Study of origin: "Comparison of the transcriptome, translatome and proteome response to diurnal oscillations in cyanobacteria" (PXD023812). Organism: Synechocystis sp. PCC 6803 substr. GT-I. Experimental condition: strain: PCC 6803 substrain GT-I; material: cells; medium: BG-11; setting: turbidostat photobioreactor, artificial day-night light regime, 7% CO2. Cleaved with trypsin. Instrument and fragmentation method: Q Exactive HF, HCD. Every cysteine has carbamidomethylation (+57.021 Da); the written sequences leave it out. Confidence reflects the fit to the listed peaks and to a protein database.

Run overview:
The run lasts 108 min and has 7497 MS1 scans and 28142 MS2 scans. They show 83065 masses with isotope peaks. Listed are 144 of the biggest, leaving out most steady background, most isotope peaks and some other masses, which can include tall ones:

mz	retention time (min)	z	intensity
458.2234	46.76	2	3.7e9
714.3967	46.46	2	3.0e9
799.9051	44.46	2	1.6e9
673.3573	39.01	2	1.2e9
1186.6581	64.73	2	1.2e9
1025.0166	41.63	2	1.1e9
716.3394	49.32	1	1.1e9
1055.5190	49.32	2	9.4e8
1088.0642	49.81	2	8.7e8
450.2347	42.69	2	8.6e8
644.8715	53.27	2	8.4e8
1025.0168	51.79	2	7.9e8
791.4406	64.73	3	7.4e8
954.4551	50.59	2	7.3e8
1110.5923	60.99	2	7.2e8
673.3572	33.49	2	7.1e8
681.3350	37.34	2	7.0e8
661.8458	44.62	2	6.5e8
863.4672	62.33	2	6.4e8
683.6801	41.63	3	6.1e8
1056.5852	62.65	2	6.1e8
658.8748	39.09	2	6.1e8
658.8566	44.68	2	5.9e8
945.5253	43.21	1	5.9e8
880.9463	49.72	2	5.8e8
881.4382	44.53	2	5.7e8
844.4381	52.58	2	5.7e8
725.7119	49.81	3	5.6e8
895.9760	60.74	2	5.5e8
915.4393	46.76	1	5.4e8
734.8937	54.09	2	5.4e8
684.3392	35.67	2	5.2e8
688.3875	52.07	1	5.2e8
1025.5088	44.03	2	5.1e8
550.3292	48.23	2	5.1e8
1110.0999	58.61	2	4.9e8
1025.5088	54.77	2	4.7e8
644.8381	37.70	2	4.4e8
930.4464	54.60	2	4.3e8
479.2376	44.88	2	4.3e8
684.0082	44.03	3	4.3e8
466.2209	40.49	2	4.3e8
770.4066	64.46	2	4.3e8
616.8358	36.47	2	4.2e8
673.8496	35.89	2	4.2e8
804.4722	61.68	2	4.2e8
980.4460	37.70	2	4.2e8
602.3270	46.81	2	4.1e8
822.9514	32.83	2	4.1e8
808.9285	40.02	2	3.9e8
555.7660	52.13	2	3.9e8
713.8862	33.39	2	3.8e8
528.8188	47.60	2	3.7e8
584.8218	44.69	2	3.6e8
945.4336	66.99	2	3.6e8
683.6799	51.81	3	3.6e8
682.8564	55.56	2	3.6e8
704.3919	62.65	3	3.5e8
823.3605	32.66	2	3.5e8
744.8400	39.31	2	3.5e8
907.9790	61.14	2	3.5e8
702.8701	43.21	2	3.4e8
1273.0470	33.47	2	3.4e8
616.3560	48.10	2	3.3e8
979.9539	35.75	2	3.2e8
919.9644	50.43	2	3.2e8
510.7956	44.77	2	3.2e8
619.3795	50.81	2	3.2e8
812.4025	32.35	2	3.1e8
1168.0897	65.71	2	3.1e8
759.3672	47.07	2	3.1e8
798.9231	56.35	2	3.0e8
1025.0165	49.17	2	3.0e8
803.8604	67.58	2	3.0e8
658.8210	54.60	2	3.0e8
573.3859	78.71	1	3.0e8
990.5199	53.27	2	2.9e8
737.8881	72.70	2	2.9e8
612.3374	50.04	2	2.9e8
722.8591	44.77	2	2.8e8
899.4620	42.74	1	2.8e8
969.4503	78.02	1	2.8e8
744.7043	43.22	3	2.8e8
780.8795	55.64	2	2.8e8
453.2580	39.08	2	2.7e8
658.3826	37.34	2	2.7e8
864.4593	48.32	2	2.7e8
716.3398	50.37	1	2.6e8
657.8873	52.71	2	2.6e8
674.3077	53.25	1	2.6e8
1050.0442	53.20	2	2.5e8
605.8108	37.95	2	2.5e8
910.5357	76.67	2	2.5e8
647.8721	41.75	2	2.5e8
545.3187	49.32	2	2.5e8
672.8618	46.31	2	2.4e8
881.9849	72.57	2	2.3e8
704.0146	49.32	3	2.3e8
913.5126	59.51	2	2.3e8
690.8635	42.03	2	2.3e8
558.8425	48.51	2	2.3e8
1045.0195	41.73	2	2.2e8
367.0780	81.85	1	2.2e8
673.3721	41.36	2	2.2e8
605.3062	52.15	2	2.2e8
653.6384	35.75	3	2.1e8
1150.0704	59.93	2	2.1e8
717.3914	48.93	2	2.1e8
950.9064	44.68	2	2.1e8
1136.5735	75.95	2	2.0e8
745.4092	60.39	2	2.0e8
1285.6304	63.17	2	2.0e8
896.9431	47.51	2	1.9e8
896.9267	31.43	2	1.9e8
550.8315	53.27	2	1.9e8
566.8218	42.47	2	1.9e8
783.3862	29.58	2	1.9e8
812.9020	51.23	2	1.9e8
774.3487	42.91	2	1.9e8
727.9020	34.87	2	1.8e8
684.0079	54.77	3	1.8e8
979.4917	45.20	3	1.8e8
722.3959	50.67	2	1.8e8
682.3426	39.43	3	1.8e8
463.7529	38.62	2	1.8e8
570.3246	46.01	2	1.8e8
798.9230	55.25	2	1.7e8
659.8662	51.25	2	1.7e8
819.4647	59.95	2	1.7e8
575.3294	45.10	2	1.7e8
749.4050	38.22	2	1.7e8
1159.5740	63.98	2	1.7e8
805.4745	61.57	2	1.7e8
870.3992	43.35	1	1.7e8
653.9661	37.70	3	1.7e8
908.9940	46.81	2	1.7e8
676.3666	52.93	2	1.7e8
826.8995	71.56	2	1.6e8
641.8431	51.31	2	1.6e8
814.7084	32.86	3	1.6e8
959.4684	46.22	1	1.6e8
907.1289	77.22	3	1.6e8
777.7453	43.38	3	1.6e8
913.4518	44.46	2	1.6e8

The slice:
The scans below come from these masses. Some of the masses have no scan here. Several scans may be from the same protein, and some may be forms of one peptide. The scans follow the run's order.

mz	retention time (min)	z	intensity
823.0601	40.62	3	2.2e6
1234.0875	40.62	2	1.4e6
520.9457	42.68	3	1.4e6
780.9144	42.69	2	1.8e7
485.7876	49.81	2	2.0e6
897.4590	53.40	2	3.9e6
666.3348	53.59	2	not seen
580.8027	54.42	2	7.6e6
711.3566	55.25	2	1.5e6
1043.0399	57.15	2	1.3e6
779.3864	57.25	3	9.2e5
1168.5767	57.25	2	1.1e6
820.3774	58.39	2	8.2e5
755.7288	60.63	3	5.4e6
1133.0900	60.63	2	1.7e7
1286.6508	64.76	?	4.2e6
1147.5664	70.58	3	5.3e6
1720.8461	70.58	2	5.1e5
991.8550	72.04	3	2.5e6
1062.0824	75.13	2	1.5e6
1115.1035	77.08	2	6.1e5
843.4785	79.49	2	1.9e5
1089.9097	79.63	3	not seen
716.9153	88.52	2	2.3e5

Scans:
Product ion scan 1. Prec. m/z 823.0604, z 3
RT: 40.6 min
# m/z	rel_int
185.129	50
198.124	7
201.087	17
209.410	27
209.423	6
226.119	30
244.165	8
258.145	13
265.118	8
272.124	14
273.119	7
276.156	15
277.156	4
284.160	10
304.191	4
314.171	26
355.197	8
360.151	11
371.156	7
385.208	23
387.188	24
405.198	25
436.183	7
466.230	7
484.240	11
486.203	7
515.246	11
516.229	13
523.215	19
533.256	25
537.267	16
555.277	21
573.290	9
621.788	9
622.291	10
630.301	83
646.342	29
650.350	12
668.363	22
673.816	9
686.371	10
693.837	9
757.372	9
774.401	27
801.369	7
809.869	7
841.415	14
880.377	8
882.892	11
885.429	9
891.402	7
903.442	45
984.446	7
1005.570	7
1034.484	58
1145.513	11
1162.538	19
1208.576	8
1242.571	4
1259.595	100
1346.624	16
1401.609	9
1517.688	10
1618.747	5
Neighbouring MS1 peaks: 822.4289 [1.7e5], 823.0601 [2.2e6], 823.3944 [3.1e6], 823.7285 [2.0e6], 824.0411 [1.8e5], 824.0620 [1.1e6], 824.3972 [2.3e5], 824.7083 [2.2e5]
Suggested sequence: LAEASTIYTGNSPQMEQLQEEK, confident
From: Exopolysaccharide export protein (epsB, P72877)
What each peak is: y(10) at 1259.595, y(10)^2 at 630.301, y(8) at 1034.484, b(2) at 185.129, y(7) at 903.442, PQ internal at 226.119, y(5) at 646.342, y(6) at 774.401, b(3) at 314.171, y(4) at 533.256, y(3) at 405.198, y(3)-H2O at 387.188, b(4) at 385.208, b(7)-H2O at 668.363, b(6)-H2O at 555.277, y(9) at 1162.538, AE internal at 201.087, y(11) at 1346.624, y(2) at 276.156, AEA internal at 272.124, y(4)-NH3 at 516.229, y(2)-H2O at 258.145, TGNS internal at 360.151, y(9)-NH3 at 1145.513, y(4)-H2O at 515.246, y(15)-NH3^2 at 882.892, b(7) at 686.371, y(10)-NH3^2 isotope at 622.291, y(13) at 1517.688, b(6) at 573.290, y(6)-NH3 at 757.372, y(10)-NH3^2 at 621.788, y(11)^2 at 673.816, y(7)-H2O at 885.429, b(12) at 1208.576, YT internal at 265.118, TGN internal at 273.119, y(14)-NH3^2 at 801.369, y(15)^2 at 891.402, PQME internal at 486.203, y(14)^2 at 809.869, PQ-CO internal at 198.124, YTGN internal at 436.183, y(14) at 1618.747, y(10)-NH3 at 1242.571, IY internal at 277.156

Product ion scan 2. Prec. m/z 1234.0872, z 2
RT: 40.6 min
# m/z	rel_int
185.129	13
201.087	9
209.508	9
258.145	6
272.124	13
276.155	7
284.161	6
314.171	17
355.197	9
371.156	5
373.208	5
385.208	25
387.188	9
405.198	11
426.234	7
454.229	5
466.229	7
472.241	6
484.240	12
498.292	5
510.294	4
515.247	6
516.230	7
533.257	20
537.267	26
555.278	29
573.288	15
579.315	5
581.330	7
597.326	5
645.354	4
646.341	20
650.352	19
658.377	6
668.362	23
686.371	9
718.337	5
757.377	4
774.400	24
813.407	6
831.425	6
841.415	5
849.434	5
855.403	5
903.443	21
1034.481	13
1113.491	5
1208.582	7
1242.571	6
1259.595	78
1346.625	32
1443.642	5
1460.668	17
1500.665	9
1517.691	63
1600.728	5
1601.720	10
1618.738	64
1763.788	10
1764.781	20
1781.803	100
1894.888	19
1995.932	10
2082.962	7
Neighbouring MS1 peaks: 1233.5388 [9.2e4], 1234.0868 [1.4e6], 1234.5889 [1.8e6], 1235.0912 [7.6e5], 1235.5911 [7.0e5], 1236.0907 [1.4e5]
The same neutral mass as scan 1, in a different charge state and at about the same time. Recurring here: scan 1's y(5), y(6), y(7), y(8), y(10), y(11), y(13) and y(14).
Suggested sequence: LAEASTIYTGNSPQMEQLQEEK, confident
From: Exopolysaccharide export protein (epsB, P72877)
What each peak is: y(15) at 1781.803, y(10) at 1259.595, y(14) at 1618.738, y(13) at 1517.691, y(11) at 1346.625, b(6)-H2O at 555.278, b(4) at 385.208, y(6) at 774.400, b(7)-H2O at 668.362, y(7) at 903.443, y(15)-NH3 at 1764.781, y(5) at 646.341, y(4) at 533.257, y(16) at 1894.888, b(3) at 314.171, y(12) at 1460.668, b(6) at 573.288, y(8) at 1034.481, b(2) at 185.129, AEA internal at 272.124, y(3) at 405.198, y(14)-NH3 at 1601.720, y(17) at 1995.932, y(15)-H2O at 1763.788, y(3)-H2O at 387.188, b(7) at 686.371, AE internal at 201.087, y(13)-NH3 at 1500.665, b(12) at 1208.582, y(18) at 2082.962, y(4)-NH3 at 516.230, y(2) at 276.155, b(8)-H2O at 831.425, y(2)-H2O at 258.145, y(10)-NH3 at 1242.571, y(4)-H2O at 515.247, a(7) at 658.377, b(5) at 472.241, y(12)-NH3 at 1443.642, y(14)-H2O at 1600.728, ASTI internal at 373.208, b(5)-H2O at 454.229, b(8) at 849.434, y(6)-NH3 at 757.377

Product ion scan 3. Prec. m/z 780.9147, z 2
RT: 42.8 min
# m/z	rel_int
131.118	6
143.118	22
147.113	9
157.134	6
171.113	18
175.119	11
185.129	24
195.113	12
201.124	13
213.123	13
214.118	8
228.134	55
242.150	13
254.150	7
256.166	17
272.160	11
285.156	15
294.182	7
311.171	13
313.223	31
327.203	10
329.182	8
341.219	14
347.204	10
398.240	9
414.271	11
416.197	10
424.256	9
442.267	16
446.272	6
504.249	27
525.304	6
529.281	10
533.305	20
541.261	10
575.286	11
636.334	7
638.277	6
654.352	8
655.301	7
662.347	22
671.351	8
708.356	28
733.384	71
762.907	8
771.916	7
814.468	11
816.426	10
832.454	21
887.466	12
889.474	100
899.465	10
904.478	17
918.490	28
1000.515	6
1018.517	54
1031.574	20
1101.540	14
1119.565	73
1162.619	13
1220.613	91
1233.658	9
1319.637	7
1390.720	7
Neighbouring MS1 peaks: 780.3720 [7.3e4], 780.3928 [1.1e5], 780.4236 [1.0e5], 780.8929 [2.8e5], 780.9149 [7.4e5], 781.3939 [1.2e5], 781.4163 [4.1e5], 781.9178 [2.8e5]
Suggested sequence: GLGLTTEGVAESVTAR, confident
From: Universal stress protein Sll1654 (sll1654, P72817)
What each peak is: y(9) at 889.474, y(12) at 1220.613, y(11) at 1119.565, y(7) at 733.384, b(3) at 228.134, y(10) at 1018.517, a(4) at 313.223, a(2) at 143.118, y(6) at 662.347, y(8) at 832.454, y(5) at 533.305, b(2) at 171.113, b(5) at 442.267, b(4) at 341.219, VT internal at 201.124, y(1) at 175.119, a(5) at 414.271, GLT internal at 272.160, y(3) at 347.204, b(5)-H2O at 424.256, b(7)-H2O at 654.352, y(14) at 1390.720, GLT-H2O internal at 254.150, prec-H2O^2 at 771.916, b(6)-H2O at 525.304, y(10)-H2O at 1000.515, y(4) at 446.272

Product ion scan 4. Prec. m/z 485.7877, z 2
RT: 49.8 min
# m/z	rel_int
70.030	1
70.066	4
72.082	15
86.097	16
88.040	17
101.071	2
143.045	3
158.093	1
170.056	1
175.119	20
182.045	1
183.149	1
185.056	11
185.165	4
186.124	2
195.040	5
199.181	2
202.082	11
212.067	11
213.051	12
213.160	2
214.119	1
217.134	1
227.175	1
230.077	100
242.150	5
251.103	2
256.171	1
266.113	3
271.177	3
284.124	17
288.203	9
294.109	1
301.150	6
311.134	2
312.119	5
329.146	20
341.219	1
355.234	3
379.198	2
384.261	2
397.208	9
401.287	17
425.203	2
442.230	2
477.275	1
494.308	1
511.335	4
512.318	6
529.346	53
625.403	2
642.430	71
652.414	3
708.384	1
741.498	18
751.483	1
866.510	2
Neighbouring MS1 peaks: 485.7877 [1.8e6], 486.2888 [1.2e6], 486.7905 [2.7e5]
Suggested sequence: DNVLQLIR, confident
From: Exopolysaccharide export protein (epsB, P72877)
What each peak is: b(2) at 230.077, y(5) at 642.430, y(4) at 529.346, y(1) at 175.119, b(3) at 329.146, y(6) at 741.498, a(1) at 88.040, y(3) at 401.287, imm L/I at 86.097, imm V at 72.082, b(2)-NH3 at 213.051, a(2) at 202.082, b(2)-H2O at 212.067, y(2) at 288.203, a(3) at 301.150, y(4)-NH3 at 512.318, b(3)-NH3 at 312.119, LQ internal at 242.150, y(4)-H2O at 511.335, VL-CO internal at 185.165, y(2)-NH3 at 271.177, LQL internal at 355.234, y(5)-NH3 at 625.403, NV-CO internal at 186.124, VL internal at 213.160, y(3)-NH3 at 384.261, imm Q at 101.071, b(4)-NH3 at 425.203, b(4) at 442.230, b(3)-H2O at 311.134, LI-CO internal at 199.181, y(1)-NH3 at 158.093, VLQ internal at 341.219, LI internal at 227.175, prec-NH3^2 at 477.275, NV internal at 214.119

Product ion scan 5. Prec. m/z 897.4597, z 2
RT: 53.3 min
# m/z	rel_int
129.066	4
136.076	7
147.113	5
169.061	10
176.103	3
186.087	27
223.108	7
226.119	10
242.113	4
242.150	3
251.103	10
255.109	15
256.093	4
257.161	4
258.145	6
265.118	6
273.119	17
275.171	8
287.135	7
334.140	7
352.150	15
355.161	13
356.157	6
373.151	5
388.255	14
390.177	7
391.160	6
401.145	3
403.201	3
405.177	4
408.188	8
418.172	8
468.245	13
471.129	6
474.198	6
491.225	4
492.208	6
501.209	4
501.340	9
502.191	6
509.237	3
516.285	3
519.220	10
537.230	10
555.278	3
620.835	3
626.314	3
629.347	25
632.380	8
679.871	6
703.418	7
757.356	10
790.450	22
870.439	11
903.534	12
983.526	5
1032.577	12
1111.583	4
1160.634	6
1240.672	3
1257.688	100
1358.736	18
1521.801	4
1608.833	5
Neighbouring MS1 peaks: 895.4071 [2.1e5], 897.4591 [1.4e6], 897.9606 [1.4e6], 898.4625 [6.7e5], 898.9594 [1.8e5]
Suggested sequence: GQSYTPQEISAMILQK, confident
From: Chaperone protein dnaK1 (dnaK1, Q55154)
What each peak is: y(11) at 1257.688, b(2) at 186.087, y(11)^2 at 629.347, y(7) at 790.450, y(12) at 1358.736, b(3) at 273.119, b(3)-H2O at 255.109, SYT internal at 352.150, y(3) at 388.255, PQE internal at 355.161, PQEI internal at 468.245, y(8) at 903.534, y(9) at 1032.577, b(2)-NH3 at 169.061, b(5)-H2O at 519.220, b(5) at 537.230, PQ internal at 226.119, SY internal at 251.103, y(4) at 501.340, y(5) at 632.380, y(2) at 275.171, b(4)-H2O at 418.172, SY-CO internal at 223.108, SYT-H2O internal at 334.140, y(6) at 703.418, imm Y at 136.076, y(10) at 1160.634, y(2)-NH3 at 258.145, y(12)^2 at 679.871, YT internal at 265.118, y(1) at 147.113, y(14) at 1608.833, y(13) at 1521.801, b(3)-NH3 at 256.093, y(2)-H2O at 257.161, ISAM internal at 403.201, y(11)-NH3^2 at 620.835, a(5) at 509.237, y(11)-NH3 at 1240.672, PQEISA internal at 626.314, LQ internal at 242.150, PQEIS internal at 555.278

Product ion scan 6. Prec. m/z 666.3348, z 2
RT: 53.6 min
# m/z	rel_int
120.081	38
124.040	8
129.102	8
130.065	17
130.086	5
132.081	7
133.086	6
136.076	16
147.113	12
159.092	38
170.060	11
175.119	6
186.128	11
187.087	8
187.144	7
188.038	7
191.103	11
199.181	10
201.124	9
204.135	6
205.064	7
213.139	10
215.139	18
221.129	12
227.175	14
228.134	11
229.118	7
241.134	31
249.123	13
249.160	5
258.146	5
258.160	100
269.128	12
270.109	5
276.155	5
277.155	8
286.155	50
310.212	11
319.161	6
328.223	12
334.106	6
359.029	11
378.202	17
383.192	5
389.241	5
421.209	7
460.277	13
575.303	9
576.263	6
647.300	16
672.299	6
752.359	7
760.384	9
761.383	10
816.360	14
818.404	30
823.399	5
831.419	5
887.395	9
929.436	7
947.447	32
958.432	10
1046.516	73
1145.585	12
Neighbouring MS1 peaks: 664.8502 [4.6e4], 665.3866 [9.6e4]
Suggested sequence: WVVEGWDALEK, confident
From: Peptide chain release factor 3 (prfC, P73473)
What each peak is: a(2) at 258.160, y(9) at 1046.516, b(2) at 286.155, imm W at 159.092, y(8) at 947.447, y(7) at 818.404, y(4) at 460.277, y(10) at 1145.585, y(1) at 147.113, y(6) at 761.383, VE-CO internal at 201.124, y(5) at 575.303, y(1)-H2O at 129.102, y(8)-H2O at 929.436, VE internal at 229.118, y(3) at 389.241, y(1)-NH3 at 130.086, y(2)-H2O at 258.146, y(2) at 276.155

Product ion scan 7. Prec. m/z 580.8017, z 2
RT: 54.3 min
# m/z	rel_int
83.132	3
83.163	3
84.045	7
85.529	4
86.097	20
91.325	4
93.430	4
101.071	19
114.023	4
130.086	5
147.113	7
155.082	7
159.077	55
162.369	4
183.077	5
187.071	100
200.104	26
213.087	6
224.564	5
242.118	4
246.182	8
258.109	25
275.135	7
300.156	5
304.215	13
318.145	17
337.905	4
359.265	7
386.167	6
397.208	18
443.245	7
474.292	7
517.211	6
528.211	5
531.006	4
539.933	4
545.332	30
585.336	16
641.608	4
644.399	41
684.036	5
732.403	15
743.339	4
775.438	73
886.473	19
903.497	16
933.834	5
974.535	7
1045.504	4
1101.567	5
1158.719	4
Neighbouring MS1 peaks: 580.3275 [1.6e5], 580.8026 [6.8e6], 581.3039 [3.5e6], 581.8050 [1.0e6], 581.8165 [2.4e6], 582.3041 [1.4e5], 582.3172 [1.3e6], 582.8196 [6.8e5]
Suggested sequence: DAAQMVADLVK, confident
From: Universal stress protein Sll1654 (sll1654, P72817)
What each peak is: b(2) at 187.071, y(7) at 775.438, a(2) at 159.077, y(6) at 644.399, y(5) at 545.332, AQ internal at 200.104, b(3) at 258.109, imm L/I at 86.097, y(8)-NH3 at 886.473, imm Q at 101.071, y(8) at 903.497, y(2) at 246.182, y(8)-H2O^2 at 443.245, y(9) at 974.535, y(3) at 359.265, y(1) at 147.113, y(4) at 474.292, imm Q-NH3 at 84.045, b(5) at 517.211, b(4) at 386.167, ADL internal at 300.156, y(1)-NH3 at 130.086

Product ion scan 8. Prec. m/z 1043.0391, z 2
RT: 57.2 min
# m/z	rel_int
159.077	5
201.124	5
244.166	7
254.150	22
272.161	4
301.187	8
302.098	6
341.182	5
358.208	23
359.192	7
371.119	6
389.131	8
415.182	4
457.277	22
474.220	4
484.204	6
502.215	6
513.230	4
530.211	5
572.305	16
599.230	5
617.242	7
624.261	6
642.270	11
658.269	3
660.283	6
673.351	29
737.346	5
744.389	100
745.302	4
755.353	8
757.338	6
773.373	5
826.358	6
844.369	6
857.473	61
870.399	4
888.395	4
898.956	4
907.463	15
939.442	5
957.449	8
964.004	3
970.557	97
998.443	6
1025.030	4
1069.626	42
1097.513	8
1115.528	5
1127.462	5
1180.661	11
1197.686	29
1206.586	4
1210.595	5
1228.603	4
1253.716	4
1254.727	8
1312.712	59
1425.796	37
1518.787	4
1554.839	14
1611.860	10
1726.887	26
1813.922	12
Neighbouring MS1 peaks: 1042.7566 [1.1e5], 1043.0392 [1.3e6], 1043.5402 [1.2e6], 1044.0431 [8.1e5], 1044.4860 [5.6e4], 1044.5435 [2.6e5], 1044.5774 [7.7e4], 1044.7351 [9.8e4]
Suggested sequence: GTLSN(+0.98)GELDQVLIATDVGGPK, confident
From: Exopolysaccharide export protein (epsB, P72877)
What each peak is: y(8) at 744.389, y(10) at 970.557, y(9) at 857.473, y(13) at 1312.712, y(11) at 1069.626, y(14) at 1425.796, y(7) at 673.351, y(12) at 1197.686, y(17) at 1726.887, y(4) at 358.208, b(3)-H2O at 254.150, y(5) at 457.277, y(6) at 572.305, y(18)^2 at 907.463, y(15) at 1554.839, y(18) at 1813.922, b(7)-H2O at 642.270, y(12)-NH3 at 1180.661, y(16) at 1611.860, y(3) at 301.187, b(11)-H2O at 1097.513, b(8)-H2O at 755.353, SN(+0.98)GE internal at 389.131, b(4) at 359.192, y(2) at 244.166, N(+0.98)GE internal at 302.098, b(7) at 660.283, b(10)-H2O at 998.443, LS internal at 201.124, b(11) at 1115.528, b(8) at 773.373, b(12)-H2O at 1210.595, b(4)-H2O at 341.182, b(2) at 159.077, N(+0.98)GEL internal at 415.182, b(5) at 474.220, b(6)-H2O at 513.230, b(9) at 888.395, b(3) at 272.161, b(12) at 1228.603, y(18)-NH3^2 at 898.956, y(19)^2 at 964.004

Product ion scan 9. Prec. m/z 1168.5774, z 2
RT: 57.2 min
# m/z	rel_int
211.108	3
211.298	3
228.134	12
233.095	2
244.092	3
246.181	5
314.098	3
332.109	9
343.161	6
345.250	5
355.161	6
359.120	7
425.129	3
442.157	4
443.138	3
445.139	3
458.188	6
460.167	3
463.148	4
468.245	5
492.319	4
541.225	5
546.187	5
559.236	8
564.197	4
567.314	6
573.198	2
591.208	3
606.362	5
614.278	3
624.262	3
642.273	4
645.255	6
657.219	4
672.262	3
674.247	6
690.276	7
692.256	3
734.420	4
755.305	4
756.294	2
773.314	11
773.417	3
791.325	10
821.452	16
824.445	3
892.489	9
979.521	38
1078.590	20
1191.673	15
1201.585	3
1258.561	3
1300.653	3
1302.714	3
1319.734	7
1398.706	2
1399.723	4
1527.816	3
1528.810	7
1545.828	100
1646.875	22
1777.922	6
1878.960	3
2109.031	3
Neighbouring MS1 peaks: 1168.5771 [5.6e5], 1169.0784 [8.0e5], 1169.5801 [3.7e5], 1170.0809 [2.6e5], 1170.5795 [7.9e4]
Suggested sequence: VQDDTMTPEQLVSASQNFVVK, confident
From: Exopolysaccharide export protein (epsB, P72877)
What each peak is: y(14) at 1545.828, y(9) at 979.521, y(15) at 1646.875, y(10) at 1078.590, y(7) at 821.452, y(11) at 1191.673, b(2) at 228.134, b(7)-H2O at 773.314, b(7) at 791.325, DDT internal at 332.109, y(8) at 892.489, b(5) at 559.236, y(14)-NH3 at 1528.810, y(12) at 1319.734, QDD internal at 359.120, b(6) at 690.276, PEQLV internal at 567.314, PEQ internal at 355.161, y(16) at 1777.922, b(3) at 343.161, b(4) at 458.188, b(5)-H2O at 541.225, y(2) at 246.181, PEQL internal at 468.245, y(5) at 606.362, y(3) at 345.250, y(4) at 492.319, y(6) at 734.420, DDTM internal at 463.148, b(2)-NH3 at 211.108, QDDT internal at 460.167, y(12)-NH3 at 1302.714, b(6)-H2O at 672.262, QD internal at 244.092, y(17) at 1878.960, b(11) at 1258.561, y(14)-H2O at 1527.816, y(14)^2 at 773.417, DDT-H2O internal at 314.098, y(19) at 2109.031, TM internal at 233.095

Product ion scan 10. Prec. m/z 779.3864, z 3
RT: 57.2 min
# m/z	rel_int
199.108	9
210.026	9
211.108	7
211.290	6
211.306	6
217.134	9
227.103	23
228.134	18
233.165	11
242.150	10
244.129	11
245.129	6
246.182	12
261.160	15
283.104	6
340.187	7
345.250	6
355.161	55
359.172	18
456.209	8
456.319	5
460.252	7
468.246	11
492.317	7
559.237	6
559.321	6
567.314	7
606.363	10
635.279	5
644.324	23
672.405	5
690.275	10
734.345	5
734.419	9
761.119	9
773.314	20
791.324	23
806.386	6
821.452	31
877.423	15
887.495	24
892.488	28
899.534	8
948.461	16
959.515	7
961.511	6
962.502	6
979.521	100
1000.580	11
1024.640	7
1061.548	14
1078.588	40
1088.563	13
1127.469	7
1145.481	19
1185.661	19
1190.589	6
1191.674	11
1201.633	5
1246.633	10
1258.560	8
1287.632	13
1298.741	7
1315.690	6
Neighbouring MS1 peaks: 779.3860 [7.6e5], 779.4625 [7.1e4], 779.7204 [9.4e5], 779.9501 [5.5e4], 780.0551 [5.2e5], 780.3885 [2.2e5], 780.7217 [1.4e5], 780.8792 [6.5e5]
Same neutral mass as scan 9, in a different charge state and at about the same time. Shared peaks include that scan's y(4), y(5), y(6), y(7), y(8), y(9), y(10) and y(11).
Suggested sequence: VQDDTMTPEQLVSASQNFVVK, confident
From: Exopolysaccharide export protein (epsB, P72877)
What each peak is: y(9) at 979.521, PEQ internal at 355.161, y(10) at 1078.588, y(7) at 821.452, y(8) at 892.488, PE internal at 227.103, b(7) at 791.324, b(7)-H2O at 773.314, b(10) at 1145.481, b(2) at 228.134, y(2) at 246.182, y(11) at 1191.674, PEQL internal at 468.246, QL internal at 242.150, y(5) at 606.363, b(6) at 690.275, y(6) at 734.419, TP internal at 199.108, b(11) at 1258.560, TPEQ internal at 456.209, b(10)-H2O at 1127.469, b(2)-NH3 at 211.108, PEQLV internal at 567.314, NFVV internal at 460.252, y(4) at 492.317, y(9)-H2O at 961.511, y(3) at 345.250, b(5) at 559.237, y(9)-NH3 at 962.502

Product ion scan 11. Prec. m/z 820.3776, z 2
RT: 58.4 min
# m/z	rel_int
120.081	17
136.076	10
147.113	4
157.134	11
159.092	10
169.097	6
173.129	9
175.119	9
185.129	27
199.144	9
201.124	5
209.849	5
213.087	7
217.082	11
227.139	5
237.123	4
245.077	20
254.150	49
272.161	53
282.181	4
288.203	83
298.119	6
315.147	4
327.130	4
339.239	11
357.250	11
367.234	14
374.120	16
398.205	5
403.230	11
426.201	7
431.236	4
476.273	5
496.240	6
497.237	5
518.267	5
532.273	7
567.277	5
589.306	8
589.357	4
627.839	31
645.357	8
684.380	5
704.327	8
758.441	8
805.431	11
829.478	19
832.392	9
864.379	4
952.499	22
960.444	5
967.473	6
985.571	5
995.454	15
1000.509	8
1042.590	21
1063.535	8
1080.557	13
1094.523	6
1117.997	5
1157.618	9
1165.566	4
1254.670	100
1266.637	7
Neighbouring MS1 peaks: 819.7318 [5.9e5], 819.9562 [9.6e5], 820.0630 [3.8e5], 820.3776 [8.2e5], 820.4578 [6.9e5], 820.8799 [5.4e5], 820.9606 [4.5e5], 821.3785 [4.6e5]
Suggested sequence: DEEWQFTDLSELK, confident
From: Iron-sulfur cluster assembly SufBD family protein slr0076 (slr0076, Q55792)
What each peak is: y(8) at 952.499, b(2) at 245.077, imm F at 120.081, b(3) at 374.120, y(9) at 1080.557, a(2) at 217.082, y(7) at 805.431, imm W at 159.092, y(9)-NH3 at 1063.535, y(10) at 1266.637, y(9)-NH3^2 at 532.273, y(4) at 476.273, y(5) at 589.357, y(1) at 147.113

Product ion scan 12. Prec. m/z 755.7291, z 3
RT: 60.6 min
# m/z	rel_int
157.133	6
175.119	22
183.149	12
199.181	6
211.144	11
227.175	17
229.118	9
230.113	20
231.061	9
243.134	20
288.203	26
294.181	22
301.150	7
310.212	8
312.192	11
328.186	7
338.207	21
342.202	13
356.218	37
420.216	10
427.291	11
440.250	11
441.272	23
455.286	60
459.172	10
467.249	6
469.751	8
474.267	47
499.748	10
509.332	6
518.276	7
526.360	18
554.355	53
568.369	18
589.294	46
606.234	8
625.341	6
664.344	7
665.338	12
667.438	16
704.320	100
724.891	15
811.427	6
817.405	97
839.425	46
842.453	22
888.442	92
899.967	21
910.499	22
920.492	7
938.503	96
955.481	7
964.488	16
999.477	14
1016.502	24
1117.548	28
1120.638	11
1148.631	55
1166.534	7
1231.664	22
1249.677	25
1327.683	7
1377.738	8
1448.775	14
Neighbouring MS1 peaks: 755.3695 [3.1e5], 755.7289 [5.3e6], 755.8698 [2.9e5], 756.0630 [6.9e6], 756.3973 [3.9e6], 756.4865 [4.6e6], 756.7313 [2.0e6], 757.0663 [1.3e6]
Suggested sequence: (-17.03)-QLLEDTRVPLTQALDDGEIR, confident
From: Chaperone protein dnaK1 (dnaK1, Q55154)
What each peak is: y(6) at 704.320, y(7) at 817.405, y(8) at 888.442, b(10) at 1148.631, y(4) at 474.267, y(5) at 589.294, b(7) at 839.425, LLE internal at 356.218, y(10) at 1117.548, y(2) at 288.203, b(11) at 1249.677, y(9) at 1016.502, y(15)^2 at 842.453, y(1) at 175.119, b(11)-H2O at 1231.664, PLT-H2O internal at 294.181, y(16)^2 at 899.967, b(3) at 338.207, LE internal at 243.134, TQ internal at 230.113, LL internal at 227.175, y(17)^2 at 964.488, b(13)^2 at 724.891, b(13) at 1448.775, y(9)-NH3 at 999.477, PL-CO internal at 183.149, PL internal at 211.144, a(10) at 1120.638, PLT internal at 312.192, PLTQ internal at 440.250, b(7)^2 at 420.216, y(9)-H2O^2 at 499.748, DD internal at 231.061, LD internal at 229.118, b(12) at 1377.738, a(3) at 310.212, b(8)^2 at 469.751, TQA internal at 301.150, y(17)-H2O^2 at 955.481, y(12) at 1327.683, b(8)-H2O at 920.492, y(12)^2 at 664.344, b(9)^2 at 518.276, b(4) at 467.249, b(11)^2 at 625.341, LL-CO internal at 199.181, a(7) at 811.427

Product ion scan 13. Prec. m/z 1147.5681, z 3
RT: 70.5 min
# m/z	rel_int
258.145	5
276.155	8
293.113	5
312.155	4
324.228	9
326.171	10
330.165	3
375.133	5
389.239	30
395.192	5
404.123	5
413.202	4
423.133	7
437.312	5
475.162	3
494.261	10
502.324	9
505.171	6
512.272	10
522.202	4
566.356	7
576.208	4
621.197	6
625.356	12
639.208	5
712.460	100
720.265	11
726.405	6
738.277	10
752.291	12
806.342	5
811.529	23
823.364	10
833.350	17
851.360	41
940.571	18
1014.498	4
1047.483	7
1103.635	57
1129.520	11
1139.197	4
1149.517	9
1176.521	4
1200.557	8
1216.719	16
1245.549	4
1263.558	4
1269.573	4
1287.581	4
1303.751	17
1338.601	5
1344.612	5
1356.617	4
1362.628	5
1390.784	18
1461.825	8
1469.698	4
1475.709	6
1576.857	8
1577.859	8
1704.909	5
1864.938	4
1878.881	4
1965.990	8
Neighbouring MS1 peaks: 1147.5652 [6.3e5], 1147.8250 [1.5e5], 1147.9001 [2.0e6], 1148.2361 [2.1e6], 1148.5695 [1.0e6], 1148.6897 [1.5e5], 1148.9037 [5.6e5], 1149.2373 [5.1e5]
Suggested sequence: LSEFCDVPVESVITCQDASSIYEVPLILEK, confident
From: CTP synthase (pyrG, P74208)
What each peak is: y(6) at 712.460, y(9) at 1103.635, b(7) at 851.360, y(3) at 389.239, y(7) at 811.529, y(12) at 1390.784, y(8) at 940.571, y(11) at 1303.751, b(7)-H2O at 833.350, y(10) at 1216.719, b(6) at 752.291, PVESVI internal at 625.356, PVE internal at 326.171, a(7) at 823.364, PVESV internal at 512.272, y(4) at 502.324, PLI internal at 324.228, y(13) at 1461.825, y(14) isotope at 1577.859, y(14) at 1576.857, y(17) at 1965.990, y(2) at 276.155, PLILE internal at 566.356, b(9) at 1047.483, FCD internal at 423.133, TCQD internal at 505.171, b(13) at 1475.709, CDV internal at 375.133, b(12) at 1362.628, YE internal at 293.113, CQD internal at 404.123, y(2)-H2O at 258.145, y(15) at 1704.909, b(12)-H2O at 1344.612, PLIL internal at 437.312, b(10) at 1176.521, y(16) at 1864.938, FCDV internal at 522.202, PVES internal at 413.202, b(11) at 1263.558, b(3)-H2O at 312.155, b(11)-H2O at 1245.549, CQDA internal at 475.162, b(3) at 330.165

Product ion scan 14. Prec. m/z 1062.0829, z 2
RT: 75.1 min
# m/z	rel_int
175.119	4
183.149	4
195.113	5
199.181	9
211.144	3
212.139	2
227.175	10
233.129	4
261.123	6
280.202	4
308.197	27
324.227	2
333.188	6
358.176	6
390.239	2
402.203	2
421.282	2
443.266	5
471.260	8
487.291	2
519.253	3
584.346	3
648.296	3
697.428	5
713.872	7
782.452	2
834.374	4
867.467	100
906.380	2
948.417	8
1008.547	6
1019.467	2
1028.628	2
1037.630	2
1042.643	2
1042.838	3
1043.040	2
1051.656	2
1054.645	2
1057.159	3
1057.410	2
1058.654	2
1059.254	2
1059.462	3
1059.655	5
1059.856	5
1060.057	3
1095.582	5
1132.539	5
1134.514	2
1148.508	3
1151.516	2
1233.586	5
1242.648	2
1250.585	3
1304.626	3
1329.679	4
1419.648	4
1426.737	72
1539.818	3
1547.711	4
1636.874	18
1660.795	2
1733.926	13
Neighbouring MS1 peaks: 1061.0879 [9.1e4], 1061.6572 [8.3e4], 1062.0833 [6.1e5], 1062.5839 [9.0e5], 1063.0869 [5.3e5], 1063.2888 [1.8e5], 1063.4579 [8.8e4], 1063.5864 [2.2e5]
Suggested sequence: IIYPPIPSFSPELFAYLR, confident
From: Peptide chain release factor 3 (prfC, P73473)
What each peak is: y(15)^2 at 867.467, y(12) at 1426.737, PPI internal at 308.197, y(14) at 1636.874, y(15) at 1733.926, b(2) at 227.175, a(2) at 199.181, IYPP internal at 471.260, y(12)^2 at 713.872, y(8) at 1008.547, YPP internal at 358.176, YP internal at 261.123, PP internal at 195.113, b(6) at 697.428, y(9) at 1095.582, y(1) at 175.119, PI-CO internal at 183.149, YP-CO internal at 233.129, y(11) at 1329.679, y(13) at 1539.818, PI internal at 211.144, b(5) at 584.346, y(10) at 1242.648, b(4) at 487.291, y(6) at 782.452, b(3) at 390.239

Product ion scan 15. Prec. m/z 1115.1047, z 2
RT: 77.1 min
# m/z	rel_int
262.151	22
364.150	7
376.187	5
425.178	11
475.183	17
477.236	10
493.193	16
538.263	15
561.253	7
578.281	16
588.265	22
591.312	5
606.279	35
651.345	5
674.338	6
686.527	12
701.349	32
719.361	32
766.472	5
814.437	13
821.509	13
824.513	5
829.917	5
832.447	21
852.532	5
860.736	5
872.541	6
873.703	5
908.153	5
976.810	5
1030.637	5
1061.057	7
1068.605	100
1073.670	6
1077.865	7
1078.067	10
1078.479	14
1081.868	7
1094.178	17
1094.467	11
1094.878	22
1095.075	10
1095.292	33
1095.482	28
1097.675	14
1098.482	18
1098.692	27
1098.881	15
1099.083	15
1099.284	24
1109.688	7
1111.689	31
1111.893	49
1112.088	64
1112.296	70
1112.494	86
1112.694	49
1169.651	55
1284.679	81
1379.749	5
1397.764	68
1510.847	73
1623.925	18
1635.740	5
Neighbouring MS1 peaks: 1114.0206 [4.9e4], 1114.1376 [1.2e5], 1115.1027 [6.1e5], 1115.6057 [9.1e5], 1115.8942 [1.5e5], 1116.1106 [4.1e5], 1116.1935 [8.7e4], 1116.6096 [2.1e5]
Suggested sequence: ETFDLILIDTPPILGLTDSR, probable
From: Exopolysaccharide export protein (epsB, P72877)
What each peak is: y(10) at 1068.605, y(12) at 1284.679, y(14) at 1510.847, y(13) at 1397.764, y(11) at 1169.651, b(5) at 606.279, b(6) at 719.361, b(6)-H2O at 701.349, y(2) at 262.151, b(5)-H2O at 588.265, b(7) at 832.447, y(15) at 1623.925, b(4)-H2O at 475.183, b(4) at 493.193, a(5) at 578.281, b(7)-H2O at 814.437, TFDL internal at 477.236, TFD internal at 364.150, y(5) at 591.312, y(13)-H2O at 1379.749, FDL internal at 376.187

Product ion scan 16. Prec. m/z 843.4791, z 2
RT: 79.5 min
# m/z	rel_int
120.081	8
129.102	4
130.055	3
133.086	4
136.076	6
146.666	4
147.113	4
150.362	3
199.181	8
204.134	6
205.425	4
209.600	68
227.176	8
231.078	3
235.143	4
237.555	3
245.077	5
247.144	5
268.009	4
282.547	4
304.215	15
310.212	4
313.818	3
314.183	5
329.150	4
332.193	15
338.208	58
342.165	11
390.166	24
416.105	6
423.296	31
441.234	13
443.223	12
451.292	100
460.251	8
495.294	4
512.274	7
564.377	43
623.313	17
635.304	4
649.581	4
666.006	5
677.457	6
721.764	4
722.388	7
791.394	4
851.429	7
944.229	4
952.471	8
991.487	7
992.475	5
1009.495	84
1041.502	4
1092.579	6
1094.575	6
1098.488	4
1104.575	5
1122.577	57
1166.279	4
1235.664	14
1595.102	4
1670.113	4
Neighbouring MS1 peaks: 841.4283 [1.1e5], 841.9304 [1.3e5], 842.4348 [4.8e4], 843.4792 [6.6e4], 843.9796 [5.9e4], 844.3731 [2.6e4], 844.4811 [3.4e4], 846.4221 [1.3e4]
Suggested sequence: (-17.03)-QIILLIGTEVYQQGK, confident
From: Chaperone protein dnaK1 (dnaK1, Q55154)
What each peak is: b(4) at 451.292, y(9) at 1009.495, b(3) at 338.208, y(10) at 1122.577, b(5) at 564.377, a(4) at 423.296, y(5) at 623.313, y(3) at 332.193, y(11) at 1235.664, y(4)-NH3 at 443.223, II-CO internal at 199.181, II internal at 227.176, y(4) at 460.251, y(8) at 952.471, y(6) at 722.388, y(7) at 851.429, y(9)-H2O at 991.487, imm Y at 136.076, y(2) at 204.134, b(6) at 677.457, y(9)-NH3 at 992.475, y(3)-H2O at 314.183, y(10)-H2O at 1104.575, y(1)-H2O at 129.102, a(3) at 310.212, y(1) at 147.113

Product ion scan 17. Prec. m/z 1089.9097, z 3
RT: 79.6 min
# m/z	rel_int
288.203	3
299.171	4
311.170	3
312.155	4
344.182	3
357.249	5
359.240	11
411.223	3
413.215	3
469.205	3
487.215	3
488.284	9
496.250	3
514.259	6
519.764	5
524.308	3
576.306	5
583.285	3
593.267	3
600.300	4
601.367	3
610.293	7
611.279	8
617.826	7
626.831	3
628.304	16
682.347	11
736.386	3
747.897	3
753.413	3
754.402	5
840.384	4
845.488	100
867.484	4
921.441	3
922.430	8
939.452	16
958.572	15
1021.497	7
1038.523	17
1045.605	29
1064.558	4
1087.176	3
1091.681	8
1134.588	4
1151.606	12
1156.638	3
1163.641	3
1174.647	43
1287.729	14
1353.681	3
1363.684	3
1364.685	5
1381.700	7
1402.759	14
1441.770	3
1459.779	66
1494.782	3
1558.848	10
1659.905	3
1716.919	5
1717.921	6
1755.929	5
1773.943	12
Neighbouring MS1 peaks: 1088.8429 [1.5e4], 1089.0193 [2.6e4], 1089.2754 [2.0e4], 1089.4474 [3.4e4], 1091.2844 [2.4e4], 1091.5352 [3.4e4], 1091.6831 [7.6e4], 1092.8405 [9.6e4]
Suggested sequence: VAQNTNPDVVITEIGGTVGDIESLPFLEAIR, confident
From: CTP synthase (pyrG, P74208)
What each peak is: y(7) at 845.488, y(13) at 1459.779, y(10) at 1174.647, y(9) at 1045.605, b(10) at 1038.523, b(6) at 628.304, b(9) at 939.452, y(8) at 958.572, y(11) at 1287.729, y(12) at 1402.759, y(17) at 1773.943, b(11) at 1151.606, y(3) at 359.240, y(14) at 1558.848, y(4) at 488.284, b(9)-NH3 at 922.430, b(6)-NH3 at 611.279, b(13) at 1381.700, b(6)-H2O at 610.293, b(10)-NH3 at 1021.497, b(5) at 514.259, y(16) isotope at 1717.921, y(17)-H2O at 1755.929, y(16) at 1716.919, b(13)-H2O isotope at 1364.685, b(8) at 840.384, b(3) at 299.171, b(11)-NH3 at 1134.588, PDV internal at 312.155, y(13)-H2O at 1441.770, y(2) at 288.203, b(4) at 413.215, b(14) at 1494.782, PDVV internal at 411.223, b(9)-H2O at 921.441, ITE internal at 344.182, b(5)-H2O at 496.250, y(5) at 601.367, b(13)-H2O at 1363.684, y(10)-H2O at 1156.638, PDVVI internal at 524.308, y(15) at 1659.905

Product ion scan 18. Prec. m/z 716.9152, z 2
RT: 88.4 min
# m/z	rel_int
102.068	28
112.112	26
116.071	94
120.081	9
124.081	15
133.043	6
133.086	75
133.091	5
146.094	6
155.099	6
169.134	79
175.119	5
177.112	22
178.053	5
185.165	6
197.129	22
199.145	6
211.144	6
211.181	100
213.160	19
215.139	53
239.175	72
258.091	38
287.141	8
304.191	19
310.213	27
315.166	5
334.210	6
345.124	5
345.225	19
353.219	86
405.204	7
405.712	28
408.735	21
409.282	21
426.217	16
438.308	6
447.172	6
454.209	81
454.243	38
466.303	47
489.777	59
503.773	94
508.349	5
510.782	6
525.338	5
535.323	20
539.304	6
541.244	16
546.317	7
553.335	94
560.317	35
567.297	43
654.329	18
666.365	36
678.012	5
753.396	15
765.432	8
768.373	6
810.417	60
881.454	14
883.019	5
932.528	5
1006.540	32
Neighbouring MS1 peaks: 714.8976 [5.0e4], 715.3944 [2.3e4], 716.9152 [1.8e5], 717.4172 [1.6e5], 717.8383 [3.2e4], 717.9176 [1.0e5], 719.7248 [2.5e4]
Suggested sequence: (+26.02)-VINLSPCPVLVVP, probable
From: Universal stress protein Sll1654 (sll1654, P72817)
What each peak is: a(2) at 211.181, b(5) at 553.335, y(1) at 116.071, b(3) at 353.219, PCPV internal at 454.209, b(2) at 239.175, b(7) at 810.417, y(2) at 215.139, b(4) at 466.303, PCPVL internal at 567.297, PCPVLV internal at 666.365, b(9) at 1006.540, PVL internal at 310.213, y(2)-H2O at 197.129, y(4)-H2O at 409.282, b(5)-H2O at 535.323, a(4) at 438.308, imm C(cam) at 133.043, NLS internal at 315.166, PVLVV internal at 508.349, a(5) at 525.338, SPC internal at 345.124

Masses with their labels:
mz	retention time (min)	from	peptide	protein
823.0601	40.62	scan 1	LAEASTIYTGNSPQMEQLQEEK	epsB
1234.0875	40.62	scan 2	LAEASTIYTGNSPQMEQLQEEK	epsB
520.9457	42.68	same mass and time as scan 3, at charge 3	GLGLTTEGVAESVTAR	sll1654
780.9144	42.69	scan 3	GLGLTTEGVAESVTAR	sll1654
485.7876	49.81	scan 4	DNVLQLIR	epsB
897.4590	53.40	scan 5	GQSYTPQEISAMILQK	dnaK1
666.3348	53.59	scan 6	WVVEGWDALEK	prfC
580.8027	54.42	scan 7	DAAQMVADLVK	sll1654
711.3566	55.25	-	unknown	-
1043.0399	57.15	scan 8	GTLSN(+0.98)GELDQVLIATDVGGPK	epsB
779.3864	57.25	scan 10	VQDDTMTPEQLVSASQNFVVK	epsB
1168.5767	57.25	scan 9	VQDDTMTPEQLVSASQNFVVK	epsB
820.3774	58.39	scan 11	DEEWQFTDLSELK	slr0076
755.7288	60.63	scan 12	(-17.03)-QLLEDTRVPLTQALDDGEIR	dnaK1
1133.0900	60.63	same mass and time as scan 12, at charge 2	(-17.03)-QLLEDTRVPLTQALDDGEIR	dnaK1
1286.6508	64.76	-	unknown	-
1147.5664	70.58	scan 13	LSEFCDVPVESVITCQDASSIYEVPLILEK	pyrG
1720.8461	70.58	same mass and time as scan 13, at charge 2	LSEFCDVPVESVITCQDASSIYEVPLILEK	pyrG
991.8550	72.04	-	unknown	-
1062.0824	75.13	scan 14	IIYPPIPSFSPELFAYLR	prfC
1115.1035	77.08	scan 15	ETFDLILIDTPPILGLTDSR	epsB
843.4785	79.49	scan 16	(-17.03)-QIILLIGTEVYQQGK	dnaK1
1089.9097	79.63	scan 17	VAQNTNPDVVITEIGGTVGDIESLPFLEAIR	pyrG
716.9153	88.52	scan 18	(+26.02)-VINLSPCPVLVVP	sll1654

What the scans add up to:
- Scans 1, 2, 4, 8, 9, 10 and 15: 5 peptides of Exopolysaccharide export protein (epsB, P72877). These scans cover residues 299-328, 336-356, 636-656 and 662-681 of its 756 residues.
- Scans 3, 7 and 18: 3 peptides of Universal stress protein Sll1654 (sll1654, P72817). These scans cover residues 38-48 and 129-157 of its 157 residues.
- Scans 5, 12 and 16: 3 peptides of Chaperone protein dnaK1 (dnaK1, Q55154). These scans cover residues 105-120, 305-324 and 590-604 of its 692 residues.
- Scans 6 and 14: 2 peptides of Peptide chain release factor 3 (prfC, P73473). These scans cover residues 399-416 and 489-499 of its 547 residues.
- Scans 13 and 17: 2 peptides of CTP synthase (pyrG, P74208). These scans cover residues 129-159 and 225-254 of its 552 residues.